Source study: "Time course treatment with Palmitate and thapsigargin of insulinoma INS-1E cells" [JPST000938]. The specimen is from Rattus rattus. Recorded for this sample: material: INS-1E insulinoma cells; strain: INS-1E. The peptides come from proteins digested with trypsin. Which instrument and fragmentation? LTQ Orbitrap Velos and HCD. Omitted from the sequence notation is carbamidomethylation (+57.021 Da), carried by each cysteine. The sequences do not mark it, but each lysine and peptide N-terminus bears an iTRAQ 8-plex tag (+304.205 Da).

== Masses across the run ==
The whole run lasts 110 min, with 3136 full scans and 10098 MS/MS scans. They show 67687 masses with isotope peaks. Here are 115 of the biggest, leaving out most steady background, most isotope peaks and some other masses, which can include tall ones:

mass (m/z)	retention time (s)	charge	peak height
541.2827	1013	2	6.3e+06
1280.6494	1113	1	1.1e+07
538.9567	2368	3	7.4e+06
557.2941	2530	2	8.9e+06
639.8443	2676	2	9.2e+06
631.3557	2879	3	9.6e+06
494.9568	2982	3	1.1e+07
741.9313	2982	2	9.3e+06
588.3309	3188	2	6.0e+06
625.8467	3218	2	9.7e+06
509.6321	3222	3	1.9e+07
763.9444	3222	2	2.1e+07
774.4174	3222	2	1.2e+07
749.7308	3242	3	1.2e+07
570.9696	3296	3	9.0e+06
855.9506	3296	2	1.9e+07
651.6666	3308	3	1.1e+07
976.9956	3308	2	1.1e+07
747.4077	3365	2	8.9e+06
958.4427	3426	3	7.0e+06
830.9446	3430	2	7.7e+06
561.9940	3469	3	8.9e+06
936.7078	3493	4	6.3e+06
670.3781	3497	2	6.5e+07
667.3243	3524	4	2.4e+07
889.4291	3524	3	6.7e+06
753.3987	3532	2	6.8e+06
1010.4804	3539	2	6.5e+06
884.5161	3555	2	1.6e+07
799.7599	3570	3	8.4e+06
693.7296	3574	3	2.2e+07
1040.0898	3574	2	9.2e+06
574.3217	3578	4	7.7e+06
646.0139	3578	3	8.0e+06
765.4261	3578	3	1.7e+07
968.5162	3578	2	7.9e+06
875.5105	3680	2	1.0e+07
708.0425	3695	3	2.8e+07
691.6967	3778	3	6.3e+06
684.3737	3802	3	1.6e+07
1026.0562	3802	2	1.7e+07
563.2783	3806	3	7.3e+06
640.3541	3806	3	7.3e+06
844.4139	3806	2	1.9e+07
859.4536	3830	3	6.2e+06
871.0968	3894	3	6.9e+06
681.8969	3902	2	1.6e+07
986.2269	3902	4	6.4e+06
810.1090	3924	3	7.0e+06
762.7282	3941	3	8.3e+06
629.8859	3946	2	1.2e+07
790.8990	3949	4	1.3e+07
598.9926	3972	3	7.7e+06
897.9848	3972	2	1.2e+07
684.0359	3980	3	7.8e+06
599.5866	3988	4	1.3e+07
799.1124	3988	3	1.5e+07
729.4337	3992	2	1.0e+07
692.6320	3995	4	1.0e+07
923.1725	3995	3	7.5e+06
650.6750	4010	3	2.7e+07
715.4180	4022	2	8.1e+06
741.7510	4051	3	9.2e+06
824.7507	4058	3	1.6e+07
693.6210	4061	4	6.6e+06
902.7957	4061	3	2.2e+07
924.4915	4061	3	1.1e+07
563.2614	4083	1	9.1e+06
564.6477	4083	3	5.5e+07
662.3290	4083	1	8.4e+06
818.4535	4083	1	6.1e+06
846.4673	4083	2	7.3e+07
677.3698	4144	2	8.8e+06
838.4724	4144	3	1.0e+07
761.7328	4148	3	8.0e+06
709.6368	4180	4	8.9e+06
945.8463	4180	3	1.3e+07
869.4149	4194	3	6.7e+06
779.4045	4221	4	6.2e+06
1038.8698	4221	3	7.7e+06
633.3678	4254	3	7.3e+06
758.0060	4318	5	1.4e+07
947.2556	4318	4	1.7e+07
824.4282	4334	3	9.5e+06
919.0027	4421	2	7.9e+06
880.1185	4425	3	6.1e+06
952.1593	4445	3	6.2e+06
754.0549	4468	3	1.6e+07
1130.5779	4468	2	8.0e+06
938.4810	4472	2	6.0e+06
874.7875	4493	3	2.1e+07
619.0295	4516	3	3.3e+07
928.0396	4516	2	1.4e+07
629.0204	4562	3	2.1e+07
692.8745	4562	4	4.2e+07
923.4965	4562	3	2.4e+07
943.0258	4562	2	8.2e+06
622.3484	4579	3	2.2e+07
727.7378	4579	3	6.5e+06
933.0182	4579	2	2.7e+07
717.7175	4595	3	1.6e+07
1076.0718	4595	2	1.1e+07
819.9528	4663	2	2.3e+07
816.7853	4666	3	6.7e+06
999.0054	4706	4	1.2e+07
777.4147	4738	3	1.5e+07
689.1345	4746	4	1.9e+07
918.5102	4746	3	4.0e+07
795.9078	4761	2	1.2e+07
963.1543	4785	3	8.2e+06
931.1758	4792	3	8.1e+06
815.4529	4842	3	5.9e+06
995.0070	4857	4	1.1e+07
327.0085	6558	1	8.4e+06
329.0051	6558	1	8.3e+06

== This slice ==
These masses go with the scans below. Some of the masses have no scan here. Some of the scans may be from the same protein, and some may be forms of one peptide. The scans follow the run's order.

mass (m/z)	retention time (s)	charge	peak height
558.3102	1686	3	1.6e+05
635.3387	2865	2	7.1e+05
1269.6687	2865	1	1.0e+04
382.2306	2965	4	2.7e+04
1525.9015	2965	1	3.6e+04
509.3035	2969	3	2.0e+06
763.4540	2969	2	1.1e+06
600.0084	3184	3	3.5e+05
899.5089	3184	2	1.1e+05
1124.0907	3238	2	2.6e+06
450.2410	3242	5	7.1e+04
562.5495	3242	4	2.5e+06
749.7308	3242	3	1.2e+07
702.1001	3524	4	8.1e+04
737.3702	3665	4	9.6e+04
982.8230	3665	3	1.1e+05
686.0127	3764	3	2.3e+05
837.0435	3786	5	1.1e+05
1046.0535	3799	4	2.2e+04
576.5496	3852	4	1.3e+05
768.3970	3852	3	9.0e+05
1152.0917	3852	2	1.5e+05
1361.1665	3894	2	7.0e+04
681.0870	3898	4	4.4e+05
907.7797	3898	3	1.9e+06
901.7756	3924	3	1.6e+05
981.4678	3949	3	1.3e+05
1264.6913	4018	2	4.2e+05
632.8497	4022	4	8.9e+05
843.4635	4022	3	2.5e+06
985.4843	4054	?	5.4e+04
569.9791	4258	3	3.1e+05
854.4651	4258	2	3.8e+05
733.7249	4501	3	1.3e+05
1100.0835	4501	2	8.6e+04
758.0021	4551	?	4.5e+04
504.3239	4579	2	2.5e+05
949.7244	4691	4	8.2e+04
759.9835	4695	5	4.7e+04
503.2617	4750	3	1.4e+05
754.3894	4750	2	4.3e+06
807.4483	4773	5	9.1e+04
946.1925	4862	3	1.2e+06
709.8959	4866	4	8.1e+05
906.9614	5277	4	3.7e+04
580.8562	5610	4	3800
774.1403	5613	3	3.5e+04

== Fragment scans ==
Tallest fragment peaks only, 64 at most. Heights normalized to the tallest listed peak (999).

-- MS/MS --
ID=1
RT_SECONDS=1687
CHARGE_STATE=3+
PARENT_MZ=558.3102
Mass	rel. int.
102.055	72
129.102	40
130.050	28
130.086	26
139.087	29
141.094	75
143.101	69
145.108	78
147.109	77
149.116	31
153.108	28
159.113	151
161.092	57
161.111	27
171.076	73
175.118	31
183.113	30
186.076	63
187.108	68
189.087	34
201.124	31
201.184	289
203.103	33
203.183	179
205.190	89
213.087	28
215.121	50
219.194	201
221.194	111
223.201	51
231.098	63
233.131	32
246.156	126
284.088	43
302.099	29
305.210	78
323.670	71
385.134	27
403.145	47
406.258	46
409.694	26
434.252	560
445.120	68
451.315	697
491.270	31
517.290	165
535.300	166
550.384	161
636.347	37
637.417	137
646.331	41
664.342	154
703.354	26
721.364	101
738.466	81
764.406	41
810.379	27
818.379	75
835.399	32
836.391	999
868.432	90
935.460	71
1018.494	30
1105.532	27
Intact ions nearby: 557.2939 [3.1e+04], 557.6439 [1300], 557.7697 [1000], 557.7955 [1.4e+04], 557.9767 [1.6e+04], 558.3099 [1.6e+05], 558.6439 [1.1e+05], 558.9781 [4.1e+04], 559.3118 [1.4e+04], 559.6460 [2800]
Possible identities:
  ETEGDVTSVK (99%)
Source protein: T-complex protein 1 subunit theta (Cct8, D4ACB8, Rattus norvegicus)
Explained peaks:
mz,ion
102.055,imm. E
159.113,internal SV-CO
161.092,internal TS-CO
171.076,internal TS-H2O
183.113,internal VT-H2O
187.108,internal SV
189.087,internal TS
201.124,internal VT
203.103,internal TE-CO
213.087,internal TE-H2O
231.098,internal TE
284.088,internal EGD-H2O
302.099,internal EGD
305.210,tag ion
403.145,internal TEGD
406.258,a1
434.252,b1
451.315,y1
517.290,b2-H2O
535.300,b2
550.384,y2
636.347,a3
637.417,y3
646.331,b3-H2O
664.342,b3
703.354,b4-H2O
721.364,b4
738.466,y4
818.379,b5-H2O
836.391,b5
935.460,b6
1018.494,b7-H2O
1105.532,b8-H2O

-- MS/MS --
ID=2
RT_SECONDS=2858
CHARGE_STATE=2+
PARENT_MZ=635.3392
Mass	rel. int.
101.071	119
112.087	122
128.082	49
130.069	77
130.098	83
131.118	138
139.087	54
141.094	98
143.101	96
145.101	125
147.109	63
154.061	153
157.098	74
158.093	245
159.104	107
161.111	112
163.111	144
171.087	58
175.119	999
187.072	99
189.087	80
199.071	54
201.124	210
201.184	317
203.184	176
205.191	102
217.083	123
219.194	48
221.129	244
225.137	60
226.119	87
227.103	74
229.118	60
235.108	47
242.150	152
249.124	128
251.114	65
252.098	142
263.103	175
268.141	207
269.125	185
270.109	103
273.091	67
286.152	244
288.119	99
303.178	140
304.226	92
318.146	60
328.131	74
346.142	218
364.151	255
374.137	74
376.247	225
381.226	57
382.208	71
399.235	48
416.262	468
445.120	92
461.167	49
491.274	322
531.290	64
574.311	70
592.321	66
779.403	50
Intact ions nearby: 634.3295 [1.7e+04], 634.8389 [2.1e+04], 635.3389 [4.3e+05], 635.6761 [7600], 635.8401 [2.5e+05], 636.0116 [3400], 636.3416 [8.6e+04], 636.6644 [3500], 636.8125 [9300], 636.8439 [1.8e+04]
Possible identities:
  ADTFDLQR (99%)
Source protein: Tumor suppressor candidate 3 (Tusc3, A0A0G2KAE2, Rattus norvegicus)
Explained peaks:
mz,ion
101.071,imm. Q
112.087,imm. R-NH3
158.093,y1-NH3
175.119,y1
286.152,y2-NH3
303.178,y2
346.142,internal DTF-H2O
364.151,internal DTF
376.247,b1
399.235,y3-NH3
416.262,y3
491.274,b2
531.290,y4
574.311,b3-H2O
592.321,b3
779.403,y6

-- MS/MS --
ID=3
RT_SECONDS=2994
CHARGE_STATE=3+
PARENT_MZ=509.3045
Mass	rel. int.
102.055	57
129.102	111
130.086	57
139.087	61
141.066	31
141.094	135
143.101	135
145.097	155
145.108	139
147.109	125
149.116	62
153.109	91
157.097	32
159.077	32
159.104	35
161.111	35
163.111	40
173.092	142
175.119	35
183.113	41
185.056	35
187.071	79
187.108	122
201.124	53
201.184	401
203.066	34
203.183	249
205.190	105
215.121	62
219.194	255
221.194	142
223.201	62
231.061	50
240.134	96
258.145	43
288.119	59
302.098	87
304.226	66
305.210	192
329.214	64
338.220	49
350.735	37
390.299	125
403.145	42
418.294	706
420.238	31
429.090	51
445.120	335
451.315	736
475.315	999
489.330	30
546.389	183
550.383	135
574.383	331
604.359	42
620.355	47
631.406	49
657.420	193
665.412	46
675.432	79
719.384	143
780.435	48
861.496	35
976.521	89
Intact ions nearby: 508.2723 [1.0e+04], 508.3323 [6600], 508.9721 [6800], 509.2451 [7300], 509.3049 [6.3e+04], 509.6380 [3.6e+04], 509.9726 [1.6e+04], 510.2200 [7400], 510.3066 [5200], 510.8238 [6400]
Possible identities:
  LGVTADDVK (99%)
Source protein: Malate dehydrogenase, cytoplasmic (Mdh1, O88989, Rattus norvegicus)
Explained peaks:
mz,ion
129.102,internal GV-CO
145.097,internal TA-CO
157.097,internal GV
159.077,internal AD-CO
173.092,internal TA
183.113,internal VT-H2O
187.071,internal AD
201.124,internal VT
203.066,internal DD-CO
231.061,internal DD
240.134,internal GVT-H2O
258.145,internal GVT
288.119,internal TAD
302.098,internal ADD
305.210,tag ion
390.299,a1
403.145,internal TADD
418.294,b1
451.315,y1
475.315,b2
546.389,a3
550.383,y2
574.383,b3
657.420,b4-H2O
665.412,y3
675.432,b4
780.435,y4
861.496,b6
976.521,b7

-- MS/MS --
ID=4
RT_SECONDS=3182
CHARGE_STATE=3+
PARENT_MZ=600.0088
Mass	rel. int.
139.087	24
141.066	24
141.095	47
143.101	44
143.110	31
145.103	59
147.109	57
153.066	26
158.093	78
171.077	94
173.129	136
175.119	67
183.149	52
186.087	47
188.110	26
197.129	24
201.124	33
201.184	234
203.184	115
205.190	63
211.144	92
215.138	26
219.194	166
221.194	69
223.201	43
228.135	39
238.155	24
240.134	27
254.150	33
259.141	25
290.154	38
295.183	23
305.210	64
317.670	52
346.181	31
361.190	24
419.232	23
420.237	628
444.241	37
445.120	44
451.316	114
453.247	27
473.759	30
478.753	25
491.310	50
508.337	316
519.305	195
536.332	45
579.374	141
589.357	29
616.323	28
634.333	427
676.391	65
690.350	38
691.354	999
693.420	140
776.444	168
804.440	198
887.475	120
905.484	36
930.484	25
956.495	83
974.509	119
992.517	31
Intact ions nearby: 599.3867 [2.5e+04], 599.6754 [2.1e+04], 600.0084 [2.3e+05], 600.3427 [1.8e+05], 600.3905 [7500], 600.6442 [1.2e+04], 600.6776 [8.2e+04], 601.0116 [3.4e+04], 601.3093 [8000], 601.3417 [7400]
Possible identities:
  DVDGLTSINAGK (99%)
Source protein: C-1-tetrahydrofolate synthase, cytoplasmic (Mthfd1, P27653, Rattus norvegicus)
Explained peaks:
mz,ion
158.093,internal NA-CO
173.129,internal SI-CO
186.087,internal NA
197.129,internal LT-H2O
201.124,internal SI
215.138,internal LT
228.135,internal IN
305.210,tag ion
420.237,b1
451.316,y1
491.310,a2
508.337,y2
519.305,b2
579.374,y3
616.323,b3-H2O
634.333,b3
676.391,y4-NH3
691.354,b4
693.420,y4
776.444,a5
804.440,b5
887.475,b6-H2O
905.484,b6
974.509,b7-H2O
992.517,b7

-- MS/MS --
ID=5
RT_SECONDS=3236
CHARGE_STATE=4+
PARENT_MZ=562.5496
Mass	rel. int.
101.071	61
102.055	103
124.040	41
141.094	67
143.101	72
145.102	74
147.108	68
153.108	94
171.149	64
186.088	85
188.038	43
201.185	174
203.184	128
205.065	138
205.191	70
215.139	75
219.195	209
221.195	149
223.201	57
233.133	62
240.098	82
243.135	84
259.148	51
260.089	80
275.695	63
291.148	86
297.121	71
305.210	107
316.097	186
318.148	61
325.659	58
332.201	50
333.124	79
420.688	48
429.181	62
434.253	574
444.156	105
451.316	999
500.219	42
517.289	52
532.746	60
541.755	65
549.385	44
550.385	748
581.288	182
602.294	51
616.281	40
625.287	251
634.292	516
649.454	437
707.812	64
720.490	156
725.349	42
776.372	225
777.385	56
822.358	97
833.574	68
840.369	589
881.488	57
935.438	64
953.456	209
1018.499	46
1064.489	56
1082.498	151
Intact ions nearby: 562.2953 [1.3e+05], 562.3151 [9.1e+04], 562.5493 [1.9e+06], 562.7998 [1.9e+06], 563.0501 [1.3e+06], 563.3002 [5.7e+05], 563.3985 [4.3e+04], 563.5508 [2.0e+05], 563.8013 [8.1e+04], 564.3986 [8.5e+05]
Possible identities:
  EM[Oxidation]SGDLEQGM[Oxidation]LAVVK (99%)
Source protein: Annexin (Anxa11, F7FLB7, Rattus norvegicus)
Explained peaks:
mz,ion
101.071,imm. Q
102.055,imm. E
186.088,internal QG
205.065,internal GM[Oxidation]
215.139,internal LE-CO
243.135,internal LE
260.089,internal SGD
275.695,y2++
305.210,tag ion
318.148,internal GM[Oxidation]L
333.124,internal QGM[Oxidation]
434.253,b1
451.316,y1
517.289,b2-CH4SO
550.385,y2
581.288,b2
649.454,y3
720.490,y4
725.349,b4
776.372,b5-CH4SO
777.385,b5-CH4SO iso1
822.358,b5-H2O
833.574,y5
840.369,b5
935.438,b6-H2O
953.456,b6
1018.499,b7-CH4SO
1064.489,b7-H2O
1082.498,b7

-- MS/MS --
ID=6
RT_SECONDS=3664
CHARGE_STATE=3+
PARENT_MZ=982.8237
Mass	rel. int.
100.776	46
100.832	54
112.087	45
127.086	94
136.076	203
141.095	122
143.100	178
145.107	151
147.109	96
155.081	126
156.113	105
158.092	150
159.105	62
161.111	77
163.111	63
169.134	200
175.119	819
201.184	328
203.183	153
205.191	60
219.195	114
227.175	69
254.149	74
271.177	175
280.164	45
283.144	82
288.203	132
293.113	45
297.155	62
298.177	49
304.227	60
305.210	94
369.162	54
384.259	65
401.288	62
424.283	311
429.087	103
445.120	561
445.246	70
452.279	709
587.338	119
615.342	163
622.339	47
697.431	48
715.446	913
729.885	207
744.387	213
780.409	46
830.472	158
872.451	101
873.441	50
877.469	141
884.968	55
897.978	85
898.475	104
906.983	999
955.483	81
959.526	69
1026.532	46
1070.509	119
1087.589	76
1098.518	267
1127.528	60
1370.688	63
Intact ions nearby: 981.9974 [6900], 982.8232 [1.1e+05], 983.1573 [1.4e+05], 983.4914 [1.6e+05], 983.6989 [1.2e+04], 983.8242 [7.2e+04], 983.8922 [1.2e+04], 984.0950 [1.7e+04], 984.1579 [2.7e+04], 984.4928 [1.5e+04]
Possible identities:
  FYEQM[Oxidation]NGPVTAGSRQEN[Deamidated]GASVILR via the M+1 peak (85%)
  anything else (15%)
Source protein: Elongation factor 1-delta (Eef1d, Q68FR9, Rattus norvegicus)
Explained peaks:
mz,ion
112.087,imm. R-NH3
127.086,internal GP-CO
136.076,imm. Y
155.081,internal GP
158.092,y1-NH3
175.119,y1
227.175,internal IL
254.149,internal GPV
271.177,y2-NH3
280.164,internal PVT-H2O
288.203,y2
293.113,internal YE
298.177,internal PVT
305.210,tag ion
384.259,y3-NH3
401.288,y3
424.283,a1
452.279,b1
615.342,b2
622.339,y11++
697.431,y7-H2O
715.446,y7
729.885,y14++
744.387,b3
780.409,y15++
830.472,y8
872.451,b4
873.441,b4 iso1
897.978,y18-H2O++
898.475,y18-NH3++
906.983,y18++
955.483,y19-NH3++
959.526,y9
1370.688,y13-NH3

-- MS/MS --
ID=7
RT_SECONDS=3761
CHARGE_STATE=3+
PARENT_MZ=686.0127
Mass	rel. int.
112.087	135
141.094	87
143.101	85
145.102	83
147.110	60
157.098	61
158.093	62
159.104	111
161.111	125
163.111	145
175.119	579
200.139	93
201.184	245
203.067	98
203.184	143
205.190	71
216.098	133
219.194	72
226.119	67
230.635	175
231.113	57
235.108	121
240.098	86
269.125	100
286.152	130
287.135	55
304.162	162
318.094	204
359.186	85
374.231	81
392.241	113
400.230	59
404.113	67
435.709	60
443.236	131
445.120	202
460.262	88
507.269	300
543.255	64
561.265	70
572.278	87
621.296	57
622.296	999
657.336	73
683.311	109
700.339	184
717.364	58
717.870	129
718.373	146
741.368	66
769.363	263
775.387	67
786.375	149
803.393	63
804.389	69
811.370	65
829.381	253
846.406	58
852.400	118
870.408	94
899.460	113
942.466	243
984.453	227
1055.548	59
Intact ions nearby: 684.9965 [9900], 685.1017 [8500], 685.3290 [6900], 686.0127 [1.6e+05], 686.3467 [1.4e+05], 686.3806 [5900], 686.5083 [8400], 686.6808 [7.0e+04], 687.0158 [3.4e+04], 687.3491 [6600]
Possible identities:
  SDDFTNLLEQERER (99%)
Source protein: Filamin-A-interacting protein 1 (Filip1, Q8K4T4, Rattus norvegicus)
Explained peaks:
mz,ion
112.087,imm. R-NH3
158.093,y1-NH3
175.119,y1
216.098,internal TN
230.635,y3++
286.152,y2-H2O
287.135,y2-NH3
304.162,y2
359.186,y5++
392.241,b1
443.236,y3-NH3
460.262,y3
507.269,b2
543.255,internal EQER
572.278,y4-NH3
622.296,b3
700.339,y5-NH3
717.364,y5
717.870,y11++
718.373,y11++ iso1
741.368,a4
769.363,b4
775.387,y12++
829.381,y6-NH3
846.406,y6
852.400,b5-H2O
870.408,b5
942.466,y7-NH3
984.453,b6
1055.548,y8-NH3

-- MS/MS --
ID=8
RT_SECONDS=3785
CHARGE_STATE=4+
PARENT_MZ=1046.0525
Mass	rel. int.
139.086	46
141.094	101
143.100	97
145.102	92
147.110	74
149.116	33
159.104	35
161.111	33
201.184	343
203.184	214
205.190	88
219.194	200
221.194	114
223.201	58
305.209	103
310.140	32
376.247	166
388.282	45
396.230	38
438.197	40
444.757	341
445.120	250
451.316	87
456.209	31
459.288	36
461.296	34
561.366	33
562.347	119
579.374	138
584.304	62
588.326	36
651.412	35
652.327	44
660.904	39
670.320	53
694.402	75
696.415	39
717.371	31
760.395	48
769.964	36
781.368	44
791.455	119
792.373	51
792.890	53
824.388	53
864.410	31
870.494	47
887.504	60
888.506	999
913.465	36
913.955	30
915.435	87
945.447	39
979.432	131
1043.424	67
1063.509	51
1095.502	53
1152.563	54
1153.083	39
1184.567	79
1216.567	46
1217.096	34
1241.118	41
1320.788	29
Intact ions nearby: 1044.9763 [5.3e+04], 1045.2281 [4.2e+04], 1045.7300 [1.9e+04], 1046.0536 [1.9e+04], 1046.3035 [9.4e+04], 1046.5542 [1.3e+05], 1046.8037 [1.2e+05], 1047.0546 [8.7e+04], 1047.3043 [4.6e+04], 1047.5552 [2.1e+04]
Possible identities:
  AM[Oxidation]EEM[Oxidation]NGKDLEGENIEIVFAKPPDQK (90%)
Source protein: Heterogeneous nuclear ribonucleoprotein Q (Syncrip, Q7TP47, Rattus norvegicus)
Explained peaks:
mz,ion
305.209,tag ion
310.140,internal PPD
376.247,b1
396.230,y4++
438.197,internal PPDQ
444.757,y5++
451.316,y1
459.288,b2-CH4SO
561.366,y2-H2O
562.347,y2-NH3
579.374,y2
588.326,b3-CH4SO
651.412,internal FAK
652.327,b3
660.904,y6++
694.402,y3
696.415,y7++
717.371,b4-CH4SO
769.964,y8++
781.368,b4
791.455,y4
864.410,b5-CH4SO
870.494,y5-H2O
888.506,y5
1320.788,y6

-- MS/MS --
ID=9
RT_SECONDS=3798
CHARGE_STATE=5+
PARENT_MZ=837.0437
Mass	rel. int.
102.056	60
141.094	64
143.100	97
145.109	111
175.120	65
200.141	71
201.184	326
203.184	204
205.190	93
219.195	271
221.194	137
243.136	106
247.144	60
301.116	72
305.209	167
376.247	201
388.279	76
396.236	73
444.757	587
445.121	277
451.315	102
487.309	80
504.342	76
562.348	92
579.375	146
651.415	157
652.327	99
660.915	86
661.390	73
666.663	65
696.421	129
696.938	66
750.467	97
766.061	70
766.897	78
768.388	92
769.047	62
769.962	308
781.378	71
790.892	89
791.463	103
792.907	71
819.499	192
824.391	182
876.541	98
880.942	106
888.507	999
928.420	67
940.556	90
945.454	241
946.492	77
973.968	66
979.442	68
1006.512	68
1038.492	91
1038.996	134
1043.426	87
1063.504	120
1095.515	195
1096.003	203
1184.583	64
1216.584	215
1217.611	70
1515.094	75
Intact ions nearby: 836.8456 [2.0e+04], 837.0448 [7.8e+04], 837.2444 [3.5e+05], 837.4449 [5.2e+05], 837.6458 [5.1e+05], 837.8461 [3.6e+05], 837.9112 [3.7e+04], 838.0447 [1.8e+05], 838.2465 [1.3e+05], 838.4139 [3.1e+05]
The same neutral mass as scan 8, at another charge and at about the same time. Shared peaks include scan 8's y2, y4, y4++, y5, y5++, y6++, y7++ and y8++.
Possible identities:
  AM[Oxidation]EEM[Oxidation]NGKDLEGENIEIVFAKPPDQK (90%)
Source protein: Heterogeneous nuclear ribonucleoprotein Q (Syncrip, Q7TP47, Rattus norvegicus)
Explained peaks:
mz,ion
102.056,imm. E
301.116,internal GEN
305.209,tag ion
376.247,b1
396.236,y4++
444.757,y5++
451.315,y1
562.348,y2-NH3
579.375,y2
651.415,internal FAK
652.327,b3
660.915,y6++
696.421,y7++
769.962,y8++
781.378,b4
791.463,y4
819.499,y9++
888.507,y5
928.420,b5
940.556,y11++

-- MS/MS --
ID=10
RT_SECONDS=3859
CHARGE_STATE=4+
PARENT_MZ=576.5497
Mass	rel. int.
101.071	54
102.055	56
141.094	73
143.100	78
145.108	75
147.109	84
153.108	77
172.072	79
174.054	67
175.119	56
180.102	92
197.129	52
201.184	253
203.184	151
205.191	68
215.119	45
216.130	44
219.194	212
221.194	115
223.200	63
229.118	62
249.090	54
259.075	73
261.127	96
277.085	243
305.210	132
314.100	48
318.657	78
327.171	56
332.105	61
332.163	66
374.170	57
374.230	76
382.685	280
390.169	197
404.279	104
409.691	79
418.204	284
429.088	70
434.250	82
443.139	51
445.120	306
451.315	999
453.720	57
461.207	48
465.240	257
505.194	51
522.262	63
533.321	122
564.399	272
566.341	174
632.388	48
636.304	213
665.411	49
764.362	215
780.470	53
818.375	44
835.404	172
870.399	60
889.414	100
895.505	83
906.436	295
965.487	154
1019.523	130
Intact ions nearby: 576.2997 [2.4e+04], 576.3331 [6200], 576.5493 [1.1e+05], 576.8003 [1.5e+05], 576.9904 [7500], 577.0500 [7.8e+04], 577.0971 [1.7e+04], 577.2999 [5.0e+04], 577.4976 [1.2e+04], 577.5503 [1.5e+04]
Possible identities:
  CGNQAAIM[Oxidation]ELDDTLK (99%)
Source protein: Serine/threonine-protein phosphatase 2A catalytic subunit alpha isoform (Ppp2ca, P63331, Rattus norvegicus) (or a close relative)
Explained peaks:
mz,ion
101.071,imm. Q
102.055,imm. E
305.210,tag ion
314.100,internal DDT-H2O
332.105,internal DDT
332.163,internal AIM[Oxidation]
390.169,internal IM[Oxidation]E
451.315,y1
461.207,internal AIM[Oxidation]E
465.240,b1
505.194,internal M[Oxidation]ELD
522.262,b2
564.399,y2
636.304,b3
764.362,b4
780.470,y4
818.375,b5-NH3
835.404,b5
889.414,b6-NH3
895.505,y5
906.436,b6
1019.523,b7

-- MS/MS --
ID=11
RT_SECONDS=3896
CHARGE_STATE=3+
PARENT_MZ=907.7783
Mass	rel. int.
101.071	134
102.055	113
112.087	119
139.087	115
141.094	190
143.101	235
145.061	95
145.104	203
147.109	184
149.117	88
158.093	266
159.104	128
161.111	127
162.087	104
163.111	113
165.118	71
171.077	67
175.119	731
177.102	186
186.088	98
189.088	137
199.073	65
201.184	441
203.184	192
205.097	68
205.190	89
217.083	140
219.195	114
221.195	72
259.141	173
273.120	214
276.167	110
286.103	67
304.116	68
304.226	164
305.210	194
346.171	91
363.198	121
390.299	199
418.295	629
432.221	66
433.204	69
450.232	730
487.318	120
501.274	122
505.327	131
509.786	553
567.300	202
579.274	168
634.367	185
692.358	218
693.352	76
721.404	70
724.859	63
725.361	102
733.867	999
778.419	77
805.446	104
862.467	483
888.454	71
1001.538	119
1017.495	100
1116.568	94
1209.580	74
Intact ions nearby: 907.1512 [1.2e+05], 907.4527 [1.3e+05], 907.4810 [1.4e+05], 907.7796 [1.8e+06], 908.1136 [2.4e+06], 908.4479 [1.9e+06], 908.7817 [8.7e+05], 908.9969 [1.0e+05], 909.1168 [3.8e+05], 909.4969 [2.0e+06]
Possible identities:
  ISESGQFSDGFEDRGLLESSTR (99%)
Source protein: Transmembrane protein 163 (Tmem163, A9CMA6, Rattus norvegicus)
Explained peaks:
mz,ion
101.071,imm. Q
102.055,imm. E
112.087,imm. R-NH3
145.061,internal SG
158.093,y1-NH3
171.077,internal ST-H2O
175.119,y1
177.102,internal GF-CO
186.088,internal GQ
189.088,internal ST
199.073,internal SE-H2O
205.097,internal GF
217.083,internal SE
259.141,y2-NH3
273.120,internal SGQ
276.167,y2
286.103,internal SES-H2O
304.116,internal SES
305.210,tag ion
346.171,y3-NH3
363.198,y3
390.299,a1
418.295,b1
432.221,y4-H2O
433.204,y4-NH3
450.232,y4
487.318,b2-H2O
501.274,y9-NH3++
505.327,b2
509.786,y9++
567.300,y10++
579.274,y5
634.367,b3
692.358,y6
693.352,y6 iso1
721.404,b4
724.859,y13-H2O++
725.361,y13-H2O++ iso1
733.867,y13++
778.419,b5
805.446,y7
862.467,y8
1001.538,y9-NH3
1116.568,y10-NH3

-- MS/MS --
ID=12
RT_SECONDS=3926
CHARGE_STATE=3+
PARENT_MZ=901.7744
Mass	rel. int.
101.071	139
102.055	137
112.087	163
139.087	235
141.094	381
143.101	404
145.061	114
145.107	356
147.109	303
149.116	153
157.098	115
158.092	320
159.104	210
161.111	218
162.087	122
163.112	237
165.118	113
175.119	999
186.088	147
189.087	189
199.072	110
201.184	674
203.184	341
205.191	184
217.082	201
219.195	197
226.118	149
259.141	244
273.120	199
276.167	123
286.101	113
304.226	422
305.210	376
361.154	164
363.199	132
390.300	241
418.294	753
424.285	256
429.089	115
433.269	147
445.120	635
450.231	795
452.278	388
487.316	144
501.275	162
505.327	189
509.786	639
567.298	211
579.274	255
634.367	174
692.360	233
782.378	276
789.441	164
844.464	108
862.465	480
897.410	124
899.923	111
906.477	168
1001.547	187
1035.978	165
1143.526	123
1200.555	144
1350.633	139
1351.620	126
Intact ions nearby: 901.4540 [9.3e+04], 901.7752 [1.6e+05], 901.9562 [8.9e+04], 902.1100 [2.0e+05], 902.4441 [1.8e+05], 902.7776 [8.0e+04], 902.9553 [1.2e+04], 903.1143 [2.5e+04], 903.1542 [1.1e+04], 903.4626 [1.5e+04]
Possible identities:
  ISESGQFSD[Dehydrated]GFEDRGLLESSTR (45%)
  ISESGQFSDGFED[Dehydrated]RGLLESSTR (15%)
  ISESGQFSDGFE[Dehydrated]DRGLLESSTR (15%)
  ISESGQFS[Dehydrated]DGFEDRGLLESSTR (10%)
  anything else (15%)
Source protein: Transmembrane protein 163 (Tmem163, A9CMA6, Rattus norvegicus)
Explained peaks, assuming the first:
mz,ion
101.071,imm. Q
102.055,imm. E
112.087,imm. R-NH3
145.061,internal SG
158.092,y1-NH3
175.119,y1
186.088,internal GQ
189.087,internal ST
199.072,internal SE-H2O
217.082,internal SE
259.141,y2-NH3
273.120,internal SGQ
276.167,y2
305.210,tag ion
363.199,y3
390.300,a1
418.294,b1
450.231,y4
487.316,b2-H2O
501.275,y9-NH3++
505.327,b2
509.786,y9++
567.298,y10++
579.274,y5
634.367,b3
692.360,y6
782.378,y14++
844.464,y8-H2O
862.465,y8
906.477,b6
1001.547,y9-NH3
1143.526,y21++

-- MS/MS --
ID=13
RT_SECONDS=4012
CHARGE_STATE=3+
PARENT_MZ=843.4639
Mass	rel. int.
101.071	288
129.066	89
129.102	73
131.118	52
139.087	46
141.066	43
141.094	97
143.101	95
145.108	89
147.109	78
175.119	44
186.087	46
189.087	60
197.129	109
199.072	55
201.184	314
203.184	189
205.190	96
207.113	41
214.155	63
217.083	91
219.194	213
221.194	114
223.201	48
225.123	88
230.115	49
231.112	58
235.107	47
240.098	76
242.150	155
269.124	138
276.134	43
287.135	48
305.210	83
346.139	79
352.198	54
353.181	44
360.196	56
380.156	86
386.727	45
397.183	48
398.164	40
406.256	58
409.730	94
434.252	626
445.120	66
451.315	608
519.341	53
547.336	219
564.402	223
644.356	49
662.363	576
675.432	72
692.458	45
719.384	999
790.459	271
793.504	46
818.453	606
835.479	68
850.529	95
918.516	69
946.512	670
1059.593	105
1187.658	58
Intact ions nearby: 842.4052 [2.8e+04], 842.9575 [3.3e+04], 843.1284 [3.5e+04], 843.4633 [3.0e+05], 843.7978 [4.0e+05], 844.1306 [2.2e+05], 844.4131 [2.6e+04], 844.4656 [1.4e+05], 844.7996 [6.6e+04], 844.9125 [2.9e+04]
Possible identities:
  ELDGVQLQFSEQGTQIK (99%)
Source protein: Rat GCP360 (Golgb1, Q63714, Rattus norvegicus)
Explained peaks:
mz,ion
101.071,imm. Q
186.087,internal QG
189.087,internal SE-CO
199.072,internal SE-H2O
207.113,internal FS-CO
214.155,internal QL-CO
217.083,internal SE
230.115,internal TQ
235.107,internal FS
242.150,internal QL
269.124,internal QGT-H2O
276.134,internal QF
287.135,internal QGT
305.210,tag ion
406.256,a1
434.252,b1
451.315,y1
519.341,a2
547.336,b2
564.402,y2
644.356,b3-H2O
662.363,b3
675.432,y3-NH3
692.458,y3
719.384,b4
790.459,a5
793.504,y4
818.453,b5
850.529,y5
918.516,a6
946.512,b6
1059.593,b7
1187.658,b8

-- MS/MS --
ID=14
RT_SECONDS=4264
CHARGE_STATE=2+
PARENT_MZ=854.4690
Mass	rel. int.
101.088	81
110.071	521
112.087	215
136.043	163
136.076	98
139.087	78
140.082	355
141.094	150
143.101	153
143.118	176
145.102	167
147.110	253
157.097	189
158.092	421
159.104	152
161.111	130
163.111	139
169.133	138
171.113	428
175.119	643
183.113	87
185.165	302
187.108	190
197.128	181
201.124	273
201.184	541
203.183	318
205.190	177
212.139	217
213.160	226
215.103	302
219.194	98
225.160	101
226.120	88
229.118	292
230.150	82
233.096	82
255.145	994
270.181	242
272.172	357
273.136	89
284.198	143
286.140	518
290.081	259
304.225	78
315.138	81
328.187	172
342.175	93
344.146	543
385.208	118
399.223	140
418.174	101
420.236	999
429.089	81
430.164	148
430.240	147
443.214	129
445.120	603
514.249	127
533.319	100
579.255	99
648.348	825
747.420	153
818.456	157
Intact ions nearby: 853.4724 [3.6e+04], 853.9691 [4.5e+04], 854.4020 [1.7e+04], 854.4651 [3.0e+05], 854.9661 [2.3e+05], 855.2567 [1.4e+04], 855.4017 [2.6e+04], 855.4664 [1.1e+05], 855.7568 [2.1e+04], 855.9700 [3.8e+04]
Possible identities:
  DLDVAVLVGSM[Dioxidation]PR (90%)
Source protein: Malate dehydrogenase, cytoplasmic (Mdh1, O88989, Rattus norvegicus)
Explained peaks:
mz,ion
112.087,imm. R-NH3
158.092,y1-NH3
175.119,y1
255.145,y2-NH3
270.181,internal VAV
272.172,y2
284.198,internal AVL
286.140,internal DVA
328.187,internal LDV
385.208,internal DVAV
399.223,internal LDVA
418.174,y3-NH3
420.236,b1
533.319,b2
579.255,y5
648.348,b3
747.420,b4
818.456,b5

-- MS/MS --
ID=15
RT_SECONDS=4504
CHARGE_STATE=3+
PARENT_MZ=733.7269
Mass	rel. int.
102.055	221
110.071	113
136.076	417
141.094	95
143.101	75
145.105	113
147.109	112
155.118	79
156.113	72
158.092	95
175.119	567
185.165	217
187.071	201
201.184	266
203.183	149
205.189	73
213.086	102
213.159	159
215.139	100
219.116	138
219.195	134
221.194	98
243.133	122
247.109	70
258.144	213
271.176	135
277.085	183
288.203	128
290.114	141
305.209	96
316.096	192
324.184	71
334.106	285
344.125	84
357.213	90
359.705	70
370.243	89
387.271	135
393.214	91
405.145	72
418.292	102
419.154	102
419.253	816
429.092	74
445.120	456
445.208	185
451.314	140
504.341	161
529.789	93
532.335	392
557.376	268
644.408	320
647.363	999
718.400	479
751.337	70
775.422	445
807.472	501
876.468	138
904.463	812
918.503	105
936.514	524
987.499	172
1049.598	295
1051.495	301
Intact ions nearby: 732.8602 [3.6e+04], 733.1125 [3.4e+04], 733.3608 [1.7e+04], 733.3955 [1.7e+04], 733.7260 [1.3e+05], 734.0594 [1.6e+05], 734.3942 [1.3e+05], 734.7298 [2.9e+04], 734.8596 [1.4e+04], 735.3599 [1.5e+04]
Possible identities:
  NIDAGEM[Oxidation]VIEYSGIVIR (99%)
Source protein: Histone-lysine N-methyltransferase 2B (Kmt2b, A0A0G2K1E3, Rattus norvegicus)
Explained peaks:
mz,ion
102.055,imm. E
136.076,imm. Y
158.092,y1-NH3
175.119,y1
185.165,internal VI-CO
187.071,internal DA
213.159,internal VI
215.139,internal IE-CO
219.116,internal M[Oxidation]V-CO
243.133,internal IE
247.109,internal M[Oxidation]V
258.144,internal SGI
271.176,y2-NH3
277.085,internal EM[Oxidation]
288.203,y2
305.209,tag ion
316.096,internal GEM[Oxidation]-H2O
334.106,internal GEM[Oxidation]
357.213,internal SGIV
370.243,y3-NH3
387.271,y3
405.145,internal AGEM[Oxidation]
419.253,b1
504.341,a2
532.335,b2
557.376,y5
644.408,y6
647.363,b3
718.400,b4
775.422,b5
807.472,y7
876.468,a6
904.463,b6
918.503,y8-H2O
936.514,y8
987.499,b7-CH4SO
1049.598,y9
1051.495,b7

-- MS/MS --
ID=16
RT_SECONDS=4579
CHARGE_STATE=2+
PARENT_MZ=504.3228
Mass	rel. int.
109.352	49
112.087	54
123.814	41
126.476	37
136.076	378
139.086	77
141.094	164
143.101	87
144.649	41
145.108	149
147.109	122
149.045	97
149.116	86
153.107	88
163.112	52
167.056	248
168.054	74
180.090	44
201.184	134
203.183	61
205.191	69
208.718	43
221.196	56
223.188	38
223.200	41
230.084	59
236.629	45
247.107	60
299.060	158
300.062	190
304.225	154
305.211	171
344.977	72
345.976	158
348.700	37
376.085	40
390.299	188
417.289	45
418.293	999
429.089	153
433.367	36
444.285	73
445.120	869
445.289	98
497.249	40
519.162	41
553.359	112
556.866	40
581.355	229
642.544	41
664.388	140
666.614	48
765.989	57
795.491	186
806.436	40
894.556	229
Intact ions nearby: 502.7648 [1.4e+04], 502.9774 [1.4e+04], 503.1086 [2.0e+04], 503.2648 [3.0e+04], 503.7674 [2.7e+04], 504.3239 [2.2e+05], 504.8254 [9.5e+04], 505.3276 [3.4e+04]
Possible identities: unassigned

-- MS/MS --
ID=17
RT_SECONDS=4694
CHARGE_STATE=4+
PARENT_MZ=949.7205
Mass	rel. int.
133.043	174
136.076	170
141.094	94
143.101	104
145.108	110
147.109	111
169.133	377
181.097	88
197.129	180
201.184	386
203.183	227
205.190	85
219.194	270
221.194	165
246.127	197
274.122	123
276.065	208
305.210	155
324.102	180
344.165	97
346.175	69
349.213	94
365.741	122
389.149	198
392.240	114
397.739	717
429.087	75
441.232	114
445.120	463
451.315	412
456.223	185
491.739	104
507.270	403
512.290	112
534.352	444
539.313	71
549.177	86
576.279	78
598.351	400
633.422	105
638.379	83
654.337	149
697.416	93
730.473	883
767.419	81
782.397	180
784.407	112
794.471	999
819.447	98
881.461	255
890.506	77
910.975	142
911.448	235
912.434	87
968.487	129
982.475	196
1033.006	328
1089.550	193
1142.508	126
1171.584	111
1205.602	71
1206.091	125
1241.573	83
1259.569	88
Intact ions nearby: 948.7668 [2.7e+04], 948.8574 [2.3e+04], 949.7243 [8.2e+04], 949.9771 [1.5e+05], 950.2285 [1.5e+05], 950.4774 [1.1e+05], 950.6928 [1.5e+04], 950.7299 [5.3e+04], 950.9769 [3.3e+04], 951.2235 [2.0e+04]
Possible identities:
  SDFQEACVFKDEIYCICDIPVM[Oxidation]K (90%)
Source protein: Kelch repeat and BTB domain containing 7 (Kbtbd7, A0A8I6AT07, Rattus norvegicus)
Explained peaks:
mz,ion
133.043,imm. C(cam)
136.076,imm. Y
169.133,internal PV-CO
197.129,internal PV
246.127,internal CI-CO
274.122,internal CI
276.065,internal CD
305.210,tag ion
324.102,internal YC
344.165,internal PVM[Oxidation]
349.213,y3++
365.741,y4-CH4SO++
389.149,internal ICD
392.240,b1
397.739,y4++
451.315,y1
507.270,b2
534.352,y2-CH4SO
549.177,internal CICD
598.351,y2
633.422,y3-CH4SO
654.337,b3
697.416,y3
730.473,y4-CH4SO
782.397,b4
794.471,y4
910.975,b10++
968.487,b11++
982.475,b6
1033.006,b12++
1089.550,b13++
1142.508,b7
1241.573,b8

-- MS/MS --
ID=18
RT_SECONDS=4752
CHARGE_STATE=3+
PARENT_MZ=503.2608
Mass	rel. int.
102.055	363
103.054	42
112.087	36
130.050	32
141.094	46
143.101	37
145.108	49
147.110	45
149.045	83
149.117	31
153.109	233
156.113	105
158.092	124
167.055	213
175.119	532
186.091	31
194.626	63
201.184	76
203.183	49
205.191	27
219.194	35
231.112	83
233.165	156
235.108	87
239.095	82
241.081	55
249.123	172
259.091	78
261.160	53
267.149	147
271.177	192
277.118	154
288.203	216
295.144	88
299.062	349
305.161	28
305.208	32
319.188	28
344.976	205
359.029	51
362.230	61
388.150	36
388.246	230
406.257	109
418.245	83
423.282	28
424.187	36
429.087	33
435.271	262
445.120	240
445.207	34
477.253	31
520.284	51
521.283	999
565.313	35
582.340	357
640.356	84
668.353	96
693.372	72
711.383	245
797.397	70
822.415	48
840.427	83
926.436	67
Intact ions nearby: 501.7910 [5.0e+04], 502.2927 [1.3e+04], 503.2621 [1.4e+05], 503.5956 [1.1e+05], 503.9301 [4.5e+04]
Possible identities:
  TDFEEFFLR (99%)
Source protein: RCG37273, isoform CRA_a (Uqcc1, M0RAB6, Rattus norvegicus)
Explained peaks:
mz,ion
102.055,imm. E
112.087,imm. R-NH3
158.092,y1-NH3
175.119,y1
233.165,internal FL-CO
241.081,internal EE-H2O
249.123,internal FE-CO
259.091,internal EE
261.160,internal FL
267.149,internal FF-CO
271.177,y2-NH3
277.118,internal FE
288.203,y2
295.144,internal FF
305.208,tag ion
406.257,b1
418.245,y3-NH3
424.187,internal EFF
435.271,y3
521.283,b2
565.313,y4-NH3
582.340,y4
640.356,a3
668.353,b3
693.372,y5-H2O
711.383,y5
797.397,b4
822.415,y6-H2O
840.427,y6
926.436,b5

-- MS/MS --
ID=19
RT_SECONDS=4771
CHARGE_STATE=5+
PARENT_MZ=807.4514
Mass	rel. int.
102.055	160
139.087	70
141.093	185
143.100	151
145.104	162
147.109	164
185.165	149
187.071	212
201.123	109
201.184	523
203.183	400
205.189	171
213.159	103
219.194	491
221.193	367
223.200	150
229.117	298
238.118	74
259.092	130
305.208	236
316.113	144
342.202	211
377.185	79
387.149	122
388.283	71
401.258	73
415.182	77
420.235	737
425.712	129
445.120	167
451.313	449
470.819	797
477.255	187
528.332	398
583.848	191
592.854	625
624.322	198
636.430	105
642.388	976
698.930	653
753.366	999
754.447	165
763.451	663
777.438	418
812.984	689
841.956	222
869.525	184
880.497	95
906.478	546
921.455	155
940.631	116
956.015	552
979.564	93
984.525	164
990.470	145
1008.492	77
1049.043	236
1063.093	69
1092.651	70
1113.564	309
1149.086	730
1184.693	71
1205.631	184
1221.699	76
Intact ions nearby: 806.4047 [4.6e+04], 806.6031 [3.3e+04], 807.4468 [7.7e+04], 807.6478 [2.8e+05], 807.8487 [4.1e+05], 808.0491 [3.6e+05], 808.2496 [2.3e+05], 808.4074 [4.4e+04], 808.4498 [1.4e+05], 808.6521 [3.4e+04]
Possible identities:
  N[Deamidated]GFEPASLKEEVGEEAIVELVENGKK (99%)
Source protein: Myosin-9 (Myh9, Q62812, Rattus norvegicus)
Explained peaks:
mz,ion
102.055,imm. E
185.165,internal IV-CO
187.071,internal GE
201.123,internal SL
213.159,internal IV
229.117,internal EV
259.092,internal EE
305.208,tag ion
316.113,internal GEE
342.202,internal IVE
387.149,internal GEEA
415.182,internal EEVG
420.235,b1
451.313,y1
470.819,y3++
477.255,b2
583.848,y5-NH3++
624.322,b3
753.366,b4
754.447,y8-NH3++
777.438,b9++
841.956,b10++
906.478,b11++
921.455,b6
940.631,y3
956.015,b12++
984.525,b13++
990.470,b7-H2O
1008.492,b7
1049.043,b14++
1113.564,b15++
1149.086,b16++
1205.631,b17++

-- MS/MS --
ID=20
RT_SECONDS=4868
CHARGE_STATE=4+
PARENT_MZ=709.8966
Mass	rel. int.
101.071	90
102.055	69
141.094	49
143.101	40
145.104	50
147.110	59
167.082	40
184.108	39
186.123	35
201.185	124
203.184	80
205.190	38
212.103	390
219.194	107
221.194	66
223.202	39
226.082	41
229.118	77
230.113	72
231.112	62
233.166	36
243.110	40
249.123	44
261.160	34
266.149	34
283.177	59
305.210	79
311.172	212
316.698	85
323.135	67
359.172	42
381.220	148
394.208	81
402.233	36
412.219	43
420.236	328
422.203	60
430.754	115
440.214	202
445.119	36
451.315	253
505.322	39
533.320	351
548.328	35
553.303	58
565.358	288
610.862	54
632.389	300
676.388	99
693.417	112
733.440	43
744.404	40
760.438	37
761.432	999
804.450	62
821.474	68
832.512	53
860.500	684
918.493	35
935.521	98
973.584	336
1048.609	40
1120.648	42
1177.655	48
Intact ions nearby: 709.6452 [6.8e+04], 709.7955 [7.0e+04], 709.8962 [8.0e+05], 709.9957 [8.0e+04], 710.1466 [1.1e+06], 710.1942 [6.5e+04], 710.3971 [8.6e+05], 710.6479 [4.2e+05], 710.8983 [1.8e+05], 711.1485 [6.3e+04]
Possible identities:
  DIVEVLFTQPNVELNQQNK (99%)
Source protein: Osteoclast-stimulating factor 1 (Ostf1, Q6P686, Rattus norvegicus)
Explained peaks:
mz,ion
101.071,imm. Q
102.055,imm. E
184.108,internal PN-CO
212.103,internal PN
229.118,internal VE
230.113,internal TQ
231.112,internal FT-H2O
233.166,internal LF-CO
243.110,internal NQ
249.123,internal FT
261.160,internal LF
305.210,tag ion
311.172,internal PNV
420.236,b1
440.214,internal PNVE
451.315,y1
505.322,a2
533.320,b2
548.328,y2-NH3
553.303,internal PNVEL
565.358,y2
632.389,b3
676.388,y3-NH3
693.417,y3
733.440,a4
744.404,y10++
761.432,b4
804.450,y4-NH3
821.474,y4
832.512,a5
860.500,b5
918.493,y5-NH3
935.521,y5
973.584,b6
1048.609,y6
1120.648,b7

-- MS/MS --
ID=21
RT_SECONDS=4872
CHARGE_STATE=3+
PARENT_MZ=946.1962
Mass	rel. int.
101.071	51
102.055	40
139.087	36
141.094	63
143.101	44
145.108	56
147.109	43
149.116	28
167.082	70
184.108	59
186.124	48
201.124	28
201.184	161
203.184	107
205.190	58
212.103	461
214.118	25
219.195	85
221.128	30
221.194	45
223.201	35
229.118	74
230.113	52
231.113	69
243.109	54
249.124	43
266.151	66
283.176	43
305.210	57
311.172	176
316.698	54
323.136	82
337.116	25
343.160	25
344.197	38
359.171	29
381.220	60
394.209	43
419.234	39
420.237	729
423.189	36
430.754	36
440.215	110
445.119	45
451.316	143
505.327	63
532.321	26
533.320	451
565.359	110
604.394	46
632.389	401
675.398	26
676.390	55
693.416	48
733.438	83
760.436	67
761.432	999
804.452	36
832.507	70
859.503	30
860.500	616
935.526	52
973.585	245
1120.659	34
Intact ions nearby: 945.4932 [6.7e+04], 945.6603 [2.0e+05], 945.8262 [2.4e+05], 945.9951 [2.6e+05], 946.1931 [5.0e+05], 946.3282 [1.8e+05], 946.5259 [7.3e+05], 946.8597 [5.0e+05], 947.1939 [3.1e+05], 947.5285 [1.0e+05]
Same neutral mass as scan 20, in a different charge state and at about the same time. Recurring here: that scan's b4, b5, b6, b7, y1, y2, y3 and y5.
Possible identities:
  DIVEVLFTQPNVELNQQNK (99%)
Source protein: Osteoclast-stimulating factor 1 (Ostf1, Q6P686, Rattus norvegicus)
Explained peaks:
mz,ion
101.071,imm. Q
102.055,imm. E
184.108,internal PN-CO
186.124,internal NV-CO
201.124,internal VE-CO
212.103,internal PN
214.118,internal NV
221.128,internal FT-CO
229.118,internal VE
230.113,internal TQ
231.113,internal FT-H2O
243.109,internal NQ
249.124,internal FT
305.210,tag ion
311.172,internal PNV
343.160,internal NVE
420.237,b1
440.215,internal PNVE
451.316,y1
505.327,a2
533.320,b2
565.359,y2
604.394,a3
632.389,b3
675.398,y3-H2O
676.390,y3-NH3
693.416,y3
733.438,a4
761.432,b4
804.452,y4-NH3
832.507,a5
860.500,b5
935.526,y5
973.585,b6
1120.659,b7

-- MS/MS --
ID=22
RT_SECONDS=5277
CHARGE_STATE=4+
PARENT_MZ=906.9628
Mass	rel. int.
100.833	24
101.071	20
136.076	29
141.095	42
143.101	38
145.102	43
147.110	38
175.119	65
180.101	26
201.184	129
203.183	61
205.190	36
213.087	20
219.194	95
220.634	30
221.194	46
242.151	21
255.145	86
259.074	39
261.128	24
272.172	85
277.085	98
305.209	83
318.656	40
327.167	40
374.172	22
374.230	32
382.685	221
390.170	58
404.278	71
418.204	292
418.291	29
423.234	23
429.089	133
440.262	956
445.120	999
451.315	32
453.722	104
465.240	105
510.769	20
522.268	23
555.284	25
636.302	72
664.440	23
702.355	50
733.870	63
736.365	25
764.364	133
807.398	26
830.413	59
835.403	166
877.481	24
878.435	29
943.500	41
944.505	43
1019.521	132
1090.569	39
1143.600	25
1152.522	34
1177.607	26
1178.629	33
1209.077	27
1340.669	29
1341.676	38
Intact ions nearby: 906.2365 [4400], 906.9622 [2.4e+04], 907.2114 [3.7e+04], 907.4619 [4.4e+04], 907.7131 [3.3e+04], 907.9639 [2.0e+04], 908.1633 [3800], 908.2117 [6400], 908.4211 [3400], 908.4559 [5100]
Against scan 10, this peptide measures about 1321.65 Da heavier. The peaks in common include scan 10's b1, b2, b3, b4, b5 and b7.
Possible identities:
  CGNQAAIM[Oxidation]ELDDTLKYSFLQFDPAPR (99%)
Source protein: Serine/threonine-protein phosphatase 2A catalytic subunit alpha isoform (Ppp2ca, P63331, Rattus norvegicus) (or a close relative)
Explained peaks:
mz,ion
101.071,imm. Q
136.076,imm. Y
175.119,y1
220.634,y4++
255.145,y2-NH3
272.172,y2
305.209,tag ion
390.170,internal IM[Oxidation]E
423.234,y4-NH3
440.262,y4
465.240,b1
522.268,b2
555.284,y5
636.302,b3
702.355,y6
736.365,a4
764.364,b4
807.398,a5
830.413,y7
835.403,b5
943.500,y8
944.505,y8 iso1
1019.521,b7
1090.569,y9
1177.607,y10
1178.629,y10 iso1
1340.669,y11
1341.676,b18++

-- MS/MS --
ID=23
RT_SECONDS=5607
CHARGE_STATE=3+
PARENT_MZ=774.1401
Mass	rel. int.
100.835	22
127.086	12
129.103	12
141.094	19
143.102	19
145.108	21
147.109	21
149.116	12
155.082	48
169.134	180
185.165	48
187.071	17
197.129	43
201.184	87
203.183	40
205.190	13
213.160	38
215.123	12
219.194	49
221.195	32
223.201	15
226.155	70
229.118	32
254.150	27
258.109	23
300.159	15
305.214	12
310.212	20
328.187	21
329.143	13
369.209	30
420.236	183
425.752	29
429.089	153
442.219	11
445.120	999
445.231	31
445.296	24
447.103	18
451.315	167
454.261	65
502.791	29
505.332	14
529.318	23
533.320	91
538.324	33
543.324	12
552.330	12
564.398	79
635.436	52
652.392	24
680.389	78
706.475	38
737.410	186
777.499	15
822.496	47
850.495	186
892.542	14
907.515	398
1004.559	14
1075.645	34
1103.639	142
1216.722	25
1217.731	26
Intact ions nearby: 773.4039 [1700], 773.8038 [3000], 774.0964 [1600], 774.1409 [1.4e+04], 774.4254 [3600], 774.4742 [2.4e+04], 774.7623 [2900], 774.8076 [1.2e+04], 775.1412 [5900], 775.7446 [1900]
Possible identities:
  DIFGLGPVLVLDAAALK (99%)
Source protein: Interferon-related developmental regulator 2 (Ifrd2, Q0ZFS6, Rattus norvegicus)
Explained peaks:
mz,ion
127.086,internal GP-CO
155.082,internal GP
169.134,internal PV-CO
185.165,internal VL-CO
187.071,internal DA
197.129,internal PV
213.160,internal VL
229.118,internal LD
254.150,internal GPV
258.109,internal DAA
300.159,internal LDA
305.214,tag ion
310.212,internal PVL
328.187,internal VLD
329.143,internal DAAA
420.236,b1
451.315,y1
505.332,a2
533.320,b2
564.398,y2
635.436,y3
652.392,a3
680.389,b3
706.475,y4
737.410,b4
777.499,y5
822.496,a5
850.495,b5
892.542,y6
907.515,b6
1004.559,b7
1075.645,a8
1103.639,b8
1216.722,b9
1217.731,b9 iso1

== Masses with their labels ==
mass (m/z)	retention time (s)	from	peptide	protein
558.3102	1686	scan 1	ETEGDVTSVK	Cct8
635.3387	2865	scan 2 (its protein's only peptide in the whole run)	ADTFDLQR	Tusc3 (rests on one peptide)
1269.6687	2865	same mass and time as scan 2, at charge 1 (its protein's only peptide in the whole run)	ADTFDLQR	Tusc3 (rests on one peptide)
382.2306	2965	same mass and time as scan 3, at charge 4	LGVTADDVK	Mdh1
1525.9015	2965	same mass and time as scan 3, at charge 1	LGVTADDVK	Mdh1
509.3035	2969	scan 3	LGVTADDVK	Mdh1
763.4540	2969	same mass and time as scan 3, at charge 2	LGVTADDVK	Mdh1
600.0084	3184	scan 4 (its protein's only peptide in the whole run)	DVDGLTSINAGK	Mthfd1 (rests on one peptide)
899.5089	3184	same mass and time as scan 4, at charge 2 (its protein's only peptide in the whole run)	DVDGLTSINAGK	Mthfd1 (rests on one peptide)
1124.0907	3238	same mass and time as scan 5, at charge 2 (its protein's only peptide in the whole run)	EM[Oxidation]SGDLEQGM[Oxidation]LAVVK	Anxa11 (rests on one peptide)
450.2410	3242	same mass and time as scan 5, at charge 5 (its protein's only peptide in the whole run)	EM[Oxidation]SGDLEQGM[Oxidation]LAVVK	Anxa11 (rests on one peptide)
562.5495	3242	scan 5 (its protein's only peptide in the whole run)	EM[Oxidation]SGDLEQGM[Oxidation]LAVVK	Anxa11 (rests on one peptide)
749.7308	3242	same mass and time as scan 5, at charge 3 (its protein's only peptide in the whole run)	EM[Oxidation]SGDLEQGM[Oxidation]LAVVK	Anxa11 (rests on one peptide)
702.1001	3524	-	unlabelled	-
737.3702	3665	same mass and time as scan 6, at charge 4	FYEQM[Oxidation]NGPVTAGSRQEN[Deamidated]GASVILR via the M+1 peak	Eef1d
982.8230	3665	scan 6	FYEQM[Oxidation]NGPVTAGSRQEN[Deamidated]GASVILR via the M+1 peak	Eef1d
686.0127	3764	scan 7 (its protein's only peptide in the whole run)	SDDFTNLLEQERER	Filip1 (rests on one peptide)
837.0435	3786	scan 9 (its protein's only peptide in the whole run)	AM[Oxidation]EEM[Oxidation]NGKDLEGENIEIVFAKPPDQK	Syncrip (rests on one peptide)
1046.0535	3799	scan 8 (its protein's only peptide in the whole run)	AM[Oxidation]EEM[Oxidation]NGKDLEGENIEIVFAKPPDQK	Syncrip (rests on one peptide)
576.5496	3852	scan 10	CGNQAAIM[Oxidation]ELDDTLK	Ppp2ca (or a close relative)
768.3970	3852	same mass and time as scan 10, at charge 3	CGNQAAIM[Oxidation]ELDDTLK	Ppp2ca (or a close relative)
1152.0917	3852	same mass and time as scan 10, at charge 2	CGNQAAIM[Oxidation]ELDDTLK	Ppp2ca (or a close relative)
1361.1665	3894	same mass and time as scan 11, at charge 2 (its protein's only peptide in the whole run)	ISESGQFSDGFEDRGLLESSTR	Tmem163 (rests on one peptide)
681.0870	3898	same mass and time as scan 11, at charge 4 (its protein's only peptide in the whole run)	ISESGQFSDGFEDRGLLESSTR	Tmem163 (rests on one peptide)
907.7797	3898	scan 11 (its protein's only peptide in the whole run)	ISESGQFSDGFEDRGLLESSTR	Tmem163 (rests on one peptide)
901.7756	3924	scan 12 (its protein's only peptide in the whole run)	ISESGQFSD[Dehydrated]GFEDRGLLESSTR (site uncertain)	Tmem163 (rests on one peptide)
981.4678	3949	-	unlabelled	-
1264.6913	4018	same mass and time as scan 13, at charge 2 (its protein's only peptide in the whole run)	ELDGVQLQFSEQGTQIK	Golgb1 (rests on one peptide)
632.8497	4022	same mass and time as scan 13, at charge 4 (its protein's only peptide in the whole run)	ELDGVQLQFSEQGTQIK	Golgb1 (rests on one peptide)
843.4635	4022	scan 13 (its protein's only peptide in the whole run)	ELDGVQLQFSEQGTQIK	Golgb1 (rests on one peptide)
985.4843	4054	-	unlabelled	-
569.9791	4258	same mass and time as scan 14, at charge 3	DLDVAVLVGSM[Dioxidation]PR	Mdh1
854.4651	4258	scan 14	DLDVAVLVGSM[Dioxidation]PR	Mdh1
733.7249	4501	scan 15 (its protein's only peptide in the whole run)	NIDAGEM[Oxidation]VIEYSGIVIR	Kmt2b (rests on one peptide)
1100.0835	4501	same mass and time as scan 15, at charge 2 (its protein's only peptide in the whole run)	NIDAGEM[Oxidation]VIEYSGIVIR	Kmt2b (rests on one peptide)
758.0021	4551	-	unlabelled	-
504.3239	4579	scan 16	unlabelled	-
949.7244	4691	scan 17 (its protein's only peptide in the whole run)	SDFQEACVFKDEIYCICDIPVM[Oxidation]K	Kbtbd7 (rests on one peptide)
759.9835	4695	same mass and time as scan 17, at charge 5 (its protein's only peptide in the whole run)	SDFQEACVFKDEIYCICDIPVM[Oxidation]K	Kbtbd7 (rests on one peptide)
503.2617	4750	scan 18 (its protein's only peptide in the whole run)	TDFEEFFLR	Uqcc1 (rests on one peptide)
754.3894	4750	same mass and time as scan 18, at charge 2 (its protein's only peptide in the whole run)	TDFEEFFLR	Uqcc1 (rests on one peptide)
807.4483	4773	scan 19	N[Deamidated]GFEPASLKEEVGEEAIVELVENGKK	Myh9
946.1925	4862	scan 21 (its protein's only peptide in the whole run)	DIVEVLFTQPNVELNQQNK	Ostf1 (rests on one peptide)
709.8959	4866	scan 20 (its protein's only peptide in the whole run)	DIVEVLFTQPNVELNQQNK	Ostf1 (rests on one peptide)
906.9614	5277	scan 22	CGNQAAIM[Oxidation]ELDDTLKYSFLQFDPAPR	Ppp2ca (or a close relative)
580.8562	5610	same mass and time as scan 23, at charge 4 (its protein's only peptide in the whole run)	DIFGLGPVLVLDAAALK	Ifrd2 (rests on one peptide)
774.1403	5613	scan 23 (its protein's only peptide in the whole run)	DIFGLGPVLVLDAAALK	Ifrd2 (rests on one peptide)

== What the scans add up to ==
- Scans 3 and 14: 2 peptides of Malate dehydrogenase, cytoplasmic (Mdh1, O88989, Rattus norvegicus). These scans cover residues 80-92 and 171-179 of its 334 residues.
- Scans 10 and 22: 2 peptides of Serine/threonine-protein phosphatase 2A catalytic subunit alpha isoform (Ppp2ca, P63331, Rattus norvegicus). These scans cover residues 269-294 of its 309 residues. Each could also come from a close relative.